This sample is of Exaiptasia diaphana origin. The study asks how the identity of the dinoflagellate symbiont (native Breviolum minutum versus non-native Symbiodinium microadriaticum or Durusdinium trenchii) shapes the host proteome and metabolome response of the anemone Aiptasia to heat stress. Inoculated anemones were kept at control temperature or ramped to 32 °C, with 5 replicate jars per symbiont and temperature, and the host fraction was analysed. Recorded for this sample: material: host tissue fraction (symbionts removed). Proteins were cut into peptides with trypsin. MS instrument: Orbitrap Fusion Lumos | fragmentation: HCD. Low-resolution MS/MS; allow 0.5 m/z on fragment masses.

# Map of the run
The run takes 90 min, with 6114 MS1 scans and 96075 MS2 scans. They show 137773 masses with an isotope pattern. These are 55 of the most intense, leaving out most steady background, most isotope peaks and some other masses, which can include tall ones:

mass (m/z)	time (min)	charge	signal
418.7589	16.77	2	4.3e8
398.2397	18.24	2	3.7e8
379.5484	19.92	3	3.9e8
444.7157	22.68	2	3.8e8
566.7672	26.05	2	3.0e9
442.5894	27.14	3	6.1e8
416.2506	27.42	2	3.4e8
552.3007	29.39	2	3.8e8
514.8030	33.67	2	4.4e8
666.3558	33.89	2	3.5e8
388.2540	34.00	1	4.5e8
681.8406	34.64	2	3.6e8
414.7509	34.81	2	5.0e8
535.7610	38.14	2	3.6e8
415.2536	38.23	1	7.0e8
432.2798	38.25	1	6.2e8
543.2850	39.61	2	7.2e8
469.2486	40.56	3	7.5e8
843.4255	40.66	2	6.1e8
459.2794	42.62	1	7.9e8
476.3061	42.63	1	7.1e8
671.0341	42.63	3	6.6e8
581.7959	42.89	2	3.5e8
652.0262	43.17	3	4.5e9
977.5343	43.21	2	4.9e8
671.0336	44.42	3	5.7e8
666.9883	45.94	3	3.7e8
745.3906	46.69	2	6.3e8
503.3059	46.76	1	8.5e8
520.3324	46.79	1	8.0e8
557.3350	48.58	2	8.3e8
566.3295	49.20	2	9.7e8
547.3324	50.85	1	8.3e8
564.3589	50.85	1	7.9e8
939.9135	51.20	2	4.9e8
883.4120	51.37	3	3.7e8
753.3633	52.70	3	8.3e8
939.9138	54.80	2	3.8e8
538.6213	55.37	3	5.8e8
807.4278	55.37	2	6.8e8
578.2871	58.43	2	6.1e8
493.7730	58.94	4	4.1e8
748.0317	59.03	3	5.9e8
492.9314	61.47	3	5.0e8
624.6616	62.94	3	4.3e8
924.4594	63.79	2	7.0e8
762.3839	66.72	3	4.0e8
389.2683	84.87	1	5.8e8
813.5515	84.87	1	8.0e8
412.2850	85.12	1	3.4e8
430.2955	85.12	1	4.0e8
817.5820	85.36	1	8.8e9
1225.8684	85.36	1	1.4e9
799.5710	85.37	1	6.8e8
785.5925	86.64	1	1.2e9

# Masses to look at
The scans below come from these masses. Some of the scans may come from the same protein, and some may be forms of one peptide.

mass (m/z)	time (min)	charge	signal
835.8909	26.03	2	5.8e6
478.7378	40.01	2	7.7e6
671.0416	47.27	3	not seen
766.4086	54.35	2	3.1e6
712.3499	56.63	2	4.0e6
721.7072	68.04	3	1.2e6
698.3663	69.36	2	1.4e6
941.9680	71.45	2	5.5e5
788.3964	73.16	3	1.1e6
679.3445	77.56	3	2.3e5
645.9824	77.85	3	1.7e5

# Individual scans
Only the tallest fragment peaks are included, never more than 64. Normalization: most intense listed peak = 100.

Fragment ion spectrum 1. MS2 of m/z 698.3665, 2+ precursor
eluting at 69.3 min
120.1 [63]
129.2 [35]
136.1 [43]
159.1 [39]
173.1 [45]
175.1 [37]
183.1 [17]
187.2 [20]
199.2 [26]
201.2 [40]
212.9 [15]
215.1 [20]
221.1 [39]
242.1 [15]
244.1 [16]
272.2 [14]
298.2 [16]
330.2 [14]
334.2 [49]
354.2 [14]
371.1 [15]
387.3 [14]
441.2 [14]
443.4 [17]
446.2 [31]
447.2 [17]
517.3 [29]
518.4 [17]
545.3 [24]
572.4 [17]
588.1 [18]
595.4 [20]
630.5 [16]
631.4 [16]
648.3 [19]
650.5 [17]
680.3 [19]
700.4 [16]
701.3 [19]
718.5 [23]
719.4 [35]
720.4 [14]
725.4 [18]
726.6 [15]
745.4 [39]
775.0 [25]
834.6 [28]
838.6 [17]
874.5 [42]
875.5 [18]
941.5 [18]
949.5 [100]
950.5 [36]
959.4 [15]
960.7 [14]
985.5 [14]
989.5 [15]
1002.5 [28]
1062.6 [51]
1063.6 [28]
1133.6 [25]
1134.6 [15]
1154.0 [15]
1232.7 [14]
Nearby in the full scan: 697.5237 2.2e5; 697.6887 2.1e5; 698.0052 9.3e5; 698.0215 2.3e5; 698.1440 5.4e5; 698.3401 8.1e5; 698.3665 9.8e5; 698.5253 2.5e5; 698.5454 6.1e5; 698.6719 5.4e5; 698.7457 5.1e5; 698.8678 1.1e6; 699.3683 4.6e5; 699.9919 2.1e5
Identified fragments: 175.1 is y1 +R | 387.3 is y3 +LV | 648.3 is y5 +FN | 719.4 is y6 +A | 834.6 is y7 +D | 949.5 is y8 +D | 1062.6 is y9 +I | 1232.7 is y11 +GL | 221.1 is b2 +YG | 334.2 is b3 +L | 120.1 is F immonium | 720.4 is y6 isotope | 950.5 is y8 isotope | 1063.6 is y9 isotope
Hits:
#1 YGLIDDAFNLVR, 99%
Source protein: glutamyl aminopeptidase (A0A913XSS9)

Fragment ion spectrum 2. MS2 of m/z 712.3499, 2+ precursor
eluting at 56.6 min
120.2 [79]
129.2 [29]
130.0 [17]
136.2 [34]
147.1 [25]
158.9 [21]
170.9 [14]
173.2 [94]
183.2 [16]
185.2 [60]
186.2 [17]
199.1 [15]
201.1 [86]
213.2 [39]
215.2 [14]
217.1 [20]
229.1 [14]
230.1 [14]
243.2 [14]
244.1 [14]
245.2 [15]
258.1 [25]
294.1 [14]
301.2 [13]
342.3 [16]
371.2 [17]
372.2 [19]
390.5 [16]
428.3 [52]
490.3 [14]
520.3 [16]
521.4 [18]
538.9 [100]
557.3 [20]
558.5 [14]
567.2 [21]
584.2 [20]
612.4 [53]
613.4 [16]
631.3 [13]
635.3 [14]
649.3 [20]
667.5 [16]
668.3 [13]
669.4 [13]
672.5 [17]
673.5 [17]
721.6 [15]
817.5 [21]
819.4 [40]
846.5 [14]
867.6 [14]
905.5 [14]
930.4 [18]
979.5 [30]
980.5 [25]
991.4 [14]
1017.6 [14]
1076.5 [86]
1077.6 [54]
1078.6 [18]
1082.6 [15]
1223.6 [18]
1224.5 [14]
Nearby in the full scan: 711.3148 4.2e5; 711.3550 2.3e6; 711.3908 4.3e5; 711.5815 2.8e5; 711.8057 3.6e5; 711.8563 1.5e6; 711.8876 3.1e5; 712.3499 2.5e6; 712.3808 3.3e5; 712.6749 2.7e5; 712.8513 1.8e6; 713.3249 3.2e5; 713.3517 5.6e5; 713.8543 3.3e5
Identified fragments: 147.1 is y1 +K | 428.3 is y4 +PAL | 557.3 is y5 +E | 672.5 is y6 +D | 819.4 is y7 +F | 979.5 is y8 +C(+57.02) | 490.3 is y8^2+ | 1076.5 is y9 +P | 538.9 is y9^2+ | 1223.6 is y10 +F | 612.4 is y10^2+ | 201.1 is b2 +TV | 129.2 is y1-H2O | 243.2 is y2-NH3 | 183.2 is b2-H2O | 173.2 is a2 | 120.2 is F immonium | 1077.6 is y9 isotope | 1224.5 is y10 isotope
Hits:
#1 TVFPC(+57.02)FDEPALK, 99%
Source protein: glutamyl aminopeptidase (A0A913XSS9)

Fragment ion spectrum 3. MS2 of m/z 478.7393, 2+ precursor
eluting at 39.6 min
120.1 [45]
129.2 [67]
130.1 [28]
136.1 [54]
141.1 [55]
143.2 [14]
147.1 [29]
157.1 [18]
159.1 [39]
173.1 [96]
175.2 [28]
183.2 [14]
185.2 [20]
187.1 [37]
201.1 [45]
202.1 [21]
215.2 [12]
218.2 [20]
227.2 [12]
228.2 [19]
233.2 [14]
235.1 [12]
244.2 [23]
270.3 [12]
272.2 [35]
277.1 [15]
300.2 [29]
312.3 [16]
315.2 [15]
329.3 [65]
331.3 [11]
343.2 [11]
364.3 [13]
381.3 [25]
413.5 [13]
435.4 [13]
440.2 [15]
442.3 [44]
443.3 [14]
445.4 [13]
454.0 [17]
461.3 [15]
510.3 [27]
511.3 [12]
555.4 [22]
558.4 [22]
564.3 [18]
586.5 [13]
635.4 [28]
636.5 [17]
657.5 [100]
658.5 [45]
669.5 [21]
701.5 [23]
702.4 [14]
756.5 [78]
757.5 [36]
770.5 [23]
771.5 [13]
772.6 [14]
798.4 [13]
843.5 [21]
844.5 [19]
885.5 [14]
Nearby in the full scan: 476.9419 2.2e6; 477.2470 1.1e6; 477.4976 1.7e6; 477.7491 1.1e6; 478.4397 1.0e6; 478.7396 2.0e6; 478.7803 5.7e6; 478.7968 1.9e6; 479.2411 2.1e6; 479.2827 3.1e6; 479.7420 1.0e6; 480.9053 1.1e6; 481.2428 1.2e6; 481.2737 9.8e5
Identified fragments: 147.1 is y1 +K | 218.2 is y2 +A | 381.3 is y3 +Y | 510.3 is y4 +E | 657.5 is y5 +F | 329.3 is y5^2+ | 770.5 is y6 +L | 885.5 is y7 +D | 187.1 is b2 +AD | 300.2 is b3 +L | 129.2 is y1-H2O | 201.1 is y2-NH3 | 558.4 is b5-H2O | 159.1 is a2 | 272.2 is a3 | 120.1 is F immonium | 136.1 is Y immonium | 511.3 is y4 isotope | 658.5 is y5 isotope | 771.5 is y6 isotope
Hits:
#1 ADLFEYAK, 99%
Source protein: Argininosuccinate synthase (A0A913XN09)

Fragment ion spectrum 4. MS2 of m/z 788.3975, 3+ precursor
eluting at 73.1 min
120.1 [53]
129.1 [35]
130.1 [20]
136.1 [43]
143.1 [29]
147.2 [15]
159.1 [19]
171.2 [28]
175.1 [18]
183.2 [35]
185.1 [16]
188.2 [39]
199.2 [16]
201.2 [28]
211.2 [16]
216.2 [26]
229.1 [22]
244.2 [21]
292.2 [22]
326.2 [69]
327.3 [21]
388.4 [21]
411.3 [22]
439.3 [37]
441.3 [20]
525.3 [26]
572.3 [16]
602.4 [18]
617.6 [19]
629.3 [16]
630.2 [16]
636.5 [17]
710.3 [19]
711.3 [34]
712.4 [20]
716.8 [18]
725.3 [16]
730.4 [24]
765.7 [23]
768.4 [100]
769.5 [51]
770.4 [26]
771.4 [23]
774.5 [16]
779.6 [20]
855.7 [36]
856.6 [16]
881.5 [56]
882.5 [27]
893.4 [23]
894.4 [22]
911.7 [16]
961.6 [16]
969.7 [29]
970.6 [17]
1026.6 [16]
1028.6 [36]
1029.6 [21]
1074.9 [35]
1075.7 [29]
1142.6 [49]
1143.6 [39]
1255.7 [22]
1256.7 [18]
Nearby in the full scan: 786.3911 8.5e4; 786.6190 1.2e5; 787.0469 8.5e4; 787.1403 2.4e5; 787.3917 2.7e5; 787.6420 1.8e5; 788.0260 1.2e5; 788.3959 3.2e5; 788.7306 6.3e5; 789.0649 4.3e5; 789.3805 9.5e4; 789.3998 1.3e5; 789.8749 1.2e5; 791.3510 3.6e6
Identified fragments: 175.1 is y1 +R | 388.4 is y4 +GVG | 525.3 is y5 +H | 711.3 is y7 +GE | 768.4 is y8 +G | 881.5 is y9 +I | 441.3 is y9^2+ | 1028.6 is y10 +F | 1142.6 is y11 +N | 1255.7 is y12 +L | 710.3 is y13^2+ +Y | 969.7 is y17^2+ | 1074.9 is y19^2+ +PL | 716.8 is y19^3+ | 216.2 is b2 +NT | 199.2 is b2-NH3 | 188.2 is a2 | 602.4 is b10-H2O^2+ or y16-H2O^3+ | 855.7 is y15^2+ or b15^2+ | 120.1 is F immonium | 136.1 is Y immonium | 712.4 is y7 isotope | 769.5 is y8 isotope | 882.5 is y9 isotope | 1029.6 is y10 isotope | 1143.6 is y11 isotope | 1256.7 is y12 isotope
Hits:
#1 NTPLDIYQYLNFIGGEHGVGR, 99%
Source protein: Argininosuccinate synthase (A0A913XN09)

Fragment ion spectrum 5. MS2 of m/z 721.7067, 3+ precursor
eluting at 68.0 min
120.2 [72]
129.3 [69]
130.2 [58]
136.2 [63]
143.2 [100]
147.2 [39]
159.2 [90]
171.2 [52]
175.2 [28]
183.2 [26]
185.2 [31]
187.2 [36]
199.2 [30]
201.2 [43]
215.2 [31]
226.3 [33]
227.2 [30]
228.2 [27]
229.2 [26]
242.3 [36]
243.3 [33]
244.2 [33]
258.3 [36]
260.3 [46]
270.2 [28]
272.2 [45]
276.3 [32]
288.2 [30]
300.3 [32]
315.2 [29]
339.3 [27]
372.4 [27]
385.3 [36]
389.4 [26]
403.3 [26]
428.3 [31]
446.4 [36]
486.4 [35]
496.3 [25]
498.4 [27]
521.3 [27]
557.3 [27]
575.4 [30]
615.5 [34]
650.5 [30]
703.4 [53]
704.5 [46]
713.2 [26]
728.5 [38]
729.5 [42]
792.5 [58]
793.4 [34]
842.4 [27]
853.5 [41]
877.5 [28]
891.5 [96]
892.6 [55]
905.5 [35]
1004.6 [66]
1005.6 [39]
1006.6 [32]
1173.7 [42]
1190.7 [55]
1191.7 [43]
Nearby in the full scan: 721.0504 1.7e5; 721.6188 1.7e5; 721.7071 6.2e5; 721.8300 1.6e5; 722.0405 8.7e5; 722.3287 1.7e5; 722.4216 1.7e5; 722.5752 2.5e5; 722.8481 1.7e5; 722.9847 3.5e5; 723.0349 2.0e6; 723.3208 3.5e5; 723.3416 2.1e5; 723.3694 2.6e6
Identified fragments: 147.2 is y1 +K | 372.4 is y3 +PK | 486.4 is y4 +N | 615.5 is y5 +E | 728.5 is y6 +L | 891.5 is y7 +Y | 446.4 is y7^2+ | 1004.6 is y8 +I | 1190.7 is y9 +W | 853.5 is y14^2+ | 171.2 is b2 +GI | 272.2 is b3 +T | 842.4 is b8-H2O | 143.2 is a2 | 136.2 is Y immonium | 159.2 is W immonium | 892.6 is y7 isotope | 1005.6 is y8 isotope | 1191.7 is y9 isotope
Hits:
#1 GITWGEDTLWIYLENPKK, 98%
Source protein: Cytochrome c domain-containing protein (A0A913XME6)

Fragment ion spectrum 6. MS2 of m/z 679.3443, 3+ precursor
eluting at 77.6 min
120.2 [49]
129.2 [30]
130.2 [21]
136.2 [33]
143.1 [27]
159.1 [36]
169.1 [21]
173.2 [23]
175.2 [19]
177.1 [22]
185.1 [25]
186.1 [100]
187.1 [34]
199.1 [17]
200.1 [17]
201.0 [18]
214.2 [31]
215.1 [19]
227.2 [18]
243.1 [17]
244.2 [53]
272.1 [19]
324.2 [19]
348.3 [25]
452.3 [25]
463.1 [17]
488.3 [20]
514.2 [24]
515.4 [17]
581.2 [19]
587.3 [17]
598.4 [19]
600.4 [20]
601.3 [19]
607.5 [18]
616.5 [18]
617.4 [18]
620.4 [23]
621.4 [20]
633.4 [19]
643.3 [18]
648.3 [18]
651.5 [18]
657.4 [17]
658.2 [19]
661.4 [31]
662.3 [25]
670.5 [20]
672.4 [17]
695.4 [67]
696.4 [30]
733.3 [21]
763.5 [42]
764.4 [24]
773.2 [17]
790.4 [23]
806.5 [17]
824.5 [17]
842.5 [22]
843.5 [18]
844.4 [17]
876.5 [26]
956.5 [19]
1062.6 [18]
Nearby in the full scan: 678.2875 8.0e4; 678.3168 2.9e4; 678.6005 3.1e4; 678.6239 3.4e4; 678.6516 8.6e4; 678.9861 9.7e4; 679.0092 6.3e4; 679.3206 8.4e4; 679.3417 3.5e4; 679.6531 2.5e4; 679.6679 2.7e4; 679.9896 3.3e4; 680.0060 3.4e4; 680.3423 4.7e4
Identified fragments: 600.4 is y5 | 763.5 is y6 +Y | 876.5 is y7 +I | 1062.6 is y8 +W | 272.1 is b3 +GIT | 129.2 is y1-H2O | 227.2 is y2-NH3 | 143.1 is a2 | 244.2 is y2 or a3 | 136.2 is Y immonium | 159.1 is W immonium | 764.4 is y6 isotope
Hits:
#1 GITWGEDTLWIYLENPK with an M+1 precursor, 99%
Source protein: Cytochrome c domain-containing protein (A0A913XME6)

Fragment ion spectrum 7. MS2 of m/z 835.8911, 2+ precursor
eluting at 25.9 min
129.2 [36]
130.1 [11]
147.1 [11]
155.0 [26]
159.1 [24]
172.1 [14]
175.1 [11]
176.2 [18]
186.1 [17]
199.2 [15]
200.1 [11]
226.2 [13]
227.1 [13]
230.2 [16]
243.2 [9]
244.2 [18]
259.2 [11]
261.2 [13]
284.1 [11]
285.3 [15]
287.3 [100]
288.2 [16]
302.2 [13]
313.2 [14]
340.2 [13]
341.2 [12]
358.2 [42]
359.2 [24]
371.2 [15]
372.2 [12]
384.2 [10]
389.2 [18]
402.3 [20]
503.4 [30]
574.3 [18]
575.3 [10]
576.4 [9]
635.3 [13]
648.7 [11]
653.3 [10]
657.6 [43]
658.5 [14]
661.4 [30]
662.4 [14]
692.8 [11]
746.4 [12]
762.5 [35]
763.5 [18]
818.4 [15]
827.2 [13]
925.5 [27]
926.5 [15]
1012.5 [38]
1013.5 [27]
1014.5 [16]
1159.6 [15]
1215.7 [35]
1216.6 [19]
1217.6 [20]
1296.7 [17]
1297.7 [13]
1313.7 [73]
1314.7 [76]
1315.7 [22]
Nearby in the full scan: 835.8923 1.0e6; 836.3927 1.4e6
Identified fragments: 147.1 is y1 +K | 261.2 is y2 +N | 389.2 is y3 +Q | 503.4 is y4 +N | 574.3 is y5 +A | 661.4 is y6 +S | 762.5 is y7 +T | 925.5 is y8 +Y | 1012.5 is y9 +S | 1159.6 is y10 +F | 1216.6 is y11 +G | 1313.7 is y12 +P | 657.6 is y12^2+ | 692.8 is y13^2+ +A | 159.1 is b2 +TG | 287.3 is b3 +Q | 358.2 is b4 +A | 746.4 is b8 | 129.2 is y1-H2O | 243.2 is y2-H2O | 244.2 is y2-NH3 | 371.2 is y3-H2O | 340.2 is b4-H2O | 259.2 is a3 | 827.2 is parent-H2O^2+ | 662.4 is y6 isotope | 763.5 is y7 isotope | 926.5 is y8 isotope | 1013.5 is y9 isotope
Hits:
#1 TGQAPGFSYTSANQNK, 99%
Source protein: Cytochrome c domain-containing protein (A0A913XME6)

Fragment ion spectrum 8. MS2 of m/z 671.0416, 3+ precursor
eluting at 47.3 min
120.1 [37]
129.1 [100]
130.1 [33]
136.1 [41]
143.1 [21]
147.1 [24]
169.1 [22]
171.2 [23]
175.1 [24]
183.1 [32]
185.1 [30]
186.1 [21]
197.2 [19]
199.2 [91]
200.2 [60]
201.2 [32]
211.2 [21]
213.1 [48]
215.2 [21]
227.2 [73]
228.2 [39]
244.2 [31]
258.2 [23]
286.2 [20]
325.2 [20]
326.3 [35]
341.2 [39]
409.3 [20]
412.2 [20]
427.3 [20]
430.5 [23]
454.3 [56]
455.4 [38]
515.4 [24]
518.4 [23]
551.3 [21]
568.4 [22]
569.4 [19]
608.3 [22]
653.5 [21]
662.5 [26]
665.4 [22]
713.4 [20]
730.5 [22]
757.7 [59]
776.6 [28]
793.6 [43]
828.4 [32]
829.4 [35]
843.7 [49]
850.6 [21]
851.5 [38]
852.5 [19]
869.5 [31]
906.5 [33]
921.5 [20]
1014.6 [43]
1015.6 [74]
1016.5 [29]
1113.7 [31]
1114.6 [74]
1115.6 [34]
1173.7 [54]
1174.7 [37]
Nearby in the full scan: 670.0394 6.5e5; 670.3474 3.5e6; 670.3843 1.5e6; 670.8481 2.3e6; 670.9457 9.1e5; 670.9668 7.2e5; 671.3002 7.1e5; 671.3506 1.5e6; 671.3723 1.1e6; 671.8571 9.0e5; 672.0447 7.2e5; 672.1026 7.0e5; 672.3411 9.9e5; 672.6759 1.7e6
Identified fragments: 147.1 is y1 +K | 551.3 is y4 +EFK | 793.6 is y6 +EI | 906.5 is y7 +I | 1173.7 is y10 +PAV | 757.7 is y13^2+ +PDK | 843.7 is y15^2+ +TA | 213.1 is b2 +DP | 326.3 is b3 +I | 427.3 is b4 +T | 129.1 is y1-H2O | 258.2 is y2-NH3 | 409.3 is b4-H2O | 185.1 is a2 | 120.1 is F immonium | 1174.7 is y10 isotope
Hits:
#1 DPITAPDKPAVIEIEFKK, 99%
Source protein: Argininosuccinate synthase (A0A913XN09)

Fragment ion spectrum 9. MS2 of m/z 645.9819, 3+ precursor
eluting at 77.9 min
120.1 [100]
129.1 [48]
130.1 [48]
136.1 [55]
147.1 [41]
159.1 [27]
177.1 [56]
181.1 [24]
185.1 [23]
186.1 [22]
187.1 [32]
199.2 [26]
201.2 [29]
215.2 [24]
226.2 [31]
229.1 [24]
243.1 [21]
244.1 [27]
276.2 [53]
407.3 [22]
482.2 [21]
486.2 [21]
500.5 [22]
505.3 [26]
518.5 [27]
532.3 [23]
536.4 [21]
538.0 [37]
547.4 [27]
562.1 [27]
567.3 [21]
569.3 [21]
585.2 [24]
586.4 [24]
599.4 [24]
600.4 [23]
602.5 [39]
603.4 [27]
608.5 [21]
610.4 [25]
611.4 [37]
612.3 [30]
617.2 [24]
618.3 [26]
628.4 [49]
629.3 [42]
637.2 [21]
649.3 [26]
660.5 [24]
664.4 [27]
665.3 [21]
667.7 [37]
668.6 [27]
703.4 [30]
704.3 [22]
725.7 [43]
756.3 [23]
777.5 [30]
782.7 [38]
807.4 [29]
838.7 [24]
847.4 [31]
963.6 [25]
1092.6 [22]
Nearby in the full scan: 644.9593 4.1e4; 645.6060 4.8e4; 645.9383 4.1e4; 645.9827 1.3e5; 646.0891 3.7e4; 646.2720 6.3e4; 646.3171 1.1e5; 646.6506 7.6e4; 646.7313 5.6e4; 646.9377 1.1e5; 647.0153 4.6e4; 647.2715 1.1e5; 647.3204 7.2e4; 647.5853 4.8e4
Identified fragments: 147.1 is y1 +K | 407.3 is y3 +FI | 536.4 is y4 +E | 664.4 is y5 +K | 777.5 is y6 +L | 963.6 is y7 +W | 482.2 is y7^2+ | 1092.6 is y8 +E | 611.4 is y9^2+ +E | 667.7 is y10^2+ +L | 725.7 is y11^2+ +D | 782.7 is y12^2+ +N | 847.4 is y13^2+ +E | 244.1 is b2 +EN | 637.2 is b10^2+ | 129.1 is y1-H2O | 243.1 is y2-NH3 | 226.2 is b2-H2O | 585.2 is b5-NH3 | 756.3 is b12-H2O^2+ | 120.1 is F immonium | 159.1 is W immonium
Hits:
#1 ENENDLEEWLKEFIK, 99%
Source protein: glutamyl aminopeptidase (A0A913XSS9)

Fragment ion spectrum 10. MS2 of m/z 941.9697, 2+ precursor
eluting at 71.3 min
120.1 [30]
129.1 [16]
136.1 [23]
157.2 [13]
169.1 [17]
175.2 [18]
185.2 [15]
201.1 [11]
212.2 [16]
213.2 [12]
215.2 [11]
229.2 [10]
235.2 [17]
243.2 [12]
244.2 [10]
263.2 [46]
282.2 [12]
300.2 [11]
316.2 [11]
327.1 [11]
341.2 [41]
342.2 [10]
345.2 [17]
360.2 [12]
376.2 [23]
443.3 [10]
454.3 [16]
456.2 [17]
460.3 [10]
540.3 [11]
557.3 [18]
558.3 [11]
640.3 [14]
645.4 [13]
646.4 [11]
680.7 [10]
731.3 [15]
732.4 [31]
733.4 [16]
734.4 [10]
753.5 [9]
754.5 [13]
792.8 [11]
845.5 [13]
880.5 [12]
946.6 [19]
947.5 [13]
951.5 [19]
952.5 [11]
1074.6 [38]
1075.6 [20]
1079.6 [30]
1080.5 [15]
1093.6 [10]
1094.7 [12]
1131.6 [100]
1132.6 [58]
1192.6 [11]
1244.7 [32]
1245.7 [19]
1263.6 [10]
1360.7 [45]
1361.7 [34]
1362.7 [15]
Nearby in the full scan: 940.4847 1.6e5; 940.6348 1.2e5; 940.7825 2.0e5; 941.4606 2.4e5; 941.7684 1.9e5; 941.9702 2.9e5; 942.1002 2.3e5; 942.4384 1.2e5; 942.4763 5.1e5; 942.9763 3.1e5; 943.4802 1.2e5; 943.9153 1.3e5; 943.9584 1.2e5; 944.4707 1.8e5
Identified fragments: 175.2 is y1 +R | 880.5 is y7 | 951.5 is y8 +A | 1079.6 is y9 +Q | 540.3 is y9^2+ | 1192.6 is y10 +I | 1263.6 is y11 +A | 1360.7 is y12 +P | 754.5 is y13^2+ +F | 263.2 is b2 +DF | 376.2 is b3 +I | 157.2 is y1-H2O | 235.2 is a2 | 120.1 is F immonium | 136.1 is Y immonium | 952.5 is y8 isotope | 1080.5 is y9 isotope | 1361.7 is y12 isotope
Hits:
#1 DFIFPAIQANAIYEDR, 99%
Source protein: Argininosuccinate synthase (A0A913XN09)

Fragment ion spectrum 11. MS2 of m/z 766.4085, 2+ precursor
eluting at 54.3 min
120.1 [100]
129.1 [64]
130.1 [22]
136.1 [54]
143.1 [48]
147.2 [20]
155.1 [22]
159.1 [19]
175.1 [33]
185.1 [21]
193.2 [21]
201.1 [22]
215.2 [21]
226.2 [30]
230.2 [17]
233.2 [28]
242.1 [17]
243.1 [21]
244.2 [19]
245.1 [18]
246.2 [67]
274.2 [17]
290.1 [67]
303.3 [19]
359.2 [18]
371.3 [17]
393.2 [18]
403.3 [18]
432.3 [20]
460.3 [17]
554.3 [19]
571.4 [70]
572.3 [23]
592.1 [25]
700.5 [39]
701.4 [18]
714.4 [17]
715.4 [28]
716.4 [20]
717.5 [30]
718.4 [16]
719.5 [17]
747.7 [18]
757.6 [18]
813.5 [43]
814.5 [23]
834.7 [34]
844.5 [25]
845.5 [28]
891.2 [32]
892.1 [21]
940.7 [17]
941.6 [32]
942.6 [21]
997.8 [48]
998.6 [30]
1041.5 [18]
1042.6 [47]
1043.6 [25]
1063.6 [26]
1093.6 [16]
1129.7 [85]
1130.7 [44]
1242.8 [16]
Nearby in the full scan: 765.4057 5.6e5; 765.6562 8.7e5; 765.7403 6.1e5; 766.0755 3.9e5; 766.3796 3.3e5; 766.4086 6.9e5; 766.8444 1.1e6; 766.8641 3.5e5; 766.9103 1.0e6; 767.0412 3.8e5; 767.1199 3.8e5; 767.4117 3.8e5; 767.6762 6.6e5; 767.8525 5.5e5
Identified fragments: 175.1 is y1 +R | 246.2 is y2 +A | 571.4 is y5 +PLD | 700.5 is y6 +E | 813.5 is y7 +L | 941.6 is y8 +Q | 1042.6 is y9 +T | 1129.7 is y10 +S | 1242.8 is y11 +I | 143.1 is b2 +AA | 290.1 is b3 +F | 403.3 is b4 +I | 719.5 is b7 +STQ | 554.3 is y5-NH3 | 1041.5 is b10-NH3 | 757.6 is parent-H2O^2+ | 120.1 is F immonium | 572.3 is y5 isotope | 942.6 is y8 isotope | 1043.6 is y9 isotope | 1130.7 is y10 isotope
Hits:
#1 AAFISTQLEPLDAR, 99%
Source protein: glutamyl aminopeptidase (A0A913XSS9)

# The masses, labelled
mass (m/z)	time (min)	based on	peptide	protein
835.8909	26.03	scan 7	TGQAPGFSYTSANQNK	Cytochrome c domain-containing protein (A0A913XME6)
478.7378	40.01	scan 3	ADLFEYAK	Argininosuccinate synthase (A0A913XN09)
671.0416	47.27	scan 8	DPITAPDKPAVIEIEFKK	Argininosuccinate synthase (A0A913XN09)
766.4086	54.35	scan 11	AAFISTQLEPLDAR	glutamyl aminopeptidase (A0A913XSS9)
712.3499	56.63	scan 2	TVFPC(+57.02)FDEPALK	glutamyl aminopeptidase (A0A913XSS9)
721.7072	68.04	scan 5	GITWGEDTLWIYLENPKK	Cytochrome c domain-containing protein (A0A913XME6)
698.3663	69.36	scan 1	YGLIDDAFNLVR	glutamyl aminopeptidase (A0A913XSS9)
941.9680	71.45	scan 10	DFIFPAIQANAIYEDR	Argininosuccinate synthase (A0A913XN09)
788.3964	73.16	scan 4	NTPLDIYQYLNFIGGEHGVGR	Argininosuccinate synthase (A0A913XN09)
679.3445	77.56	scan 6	GITWGEDTLWIYLENPK with an M+1 precursor	Cytochrome c domain-containing protein (A0A913XME6)
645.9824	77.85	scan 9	ENENDLEEWLKEFIK	glutamyl aminopeptidase (A0A913XSS9)

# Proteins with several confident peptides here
- Scans 1, 2, 9 and 11: 4 peptides of glutamyl aminopeptidase (A0A913XSS9). These scans cover residues 231-256, 682-693 and 972-986 of its 1003 residues.
- Scans 3, 4, 8 and 10: 4 peptides of Argininosuccinate synthase (A0A913XN09). These scans cover residues 70-85, 157-164, 211-228 and 244-264 of its 410 residues.
- Scans 5, 6 and 7: 3 peptides of Cytochrome c domain-containing protein (A0A913XME6). These scans cover residues 46-79 of its 110 residues.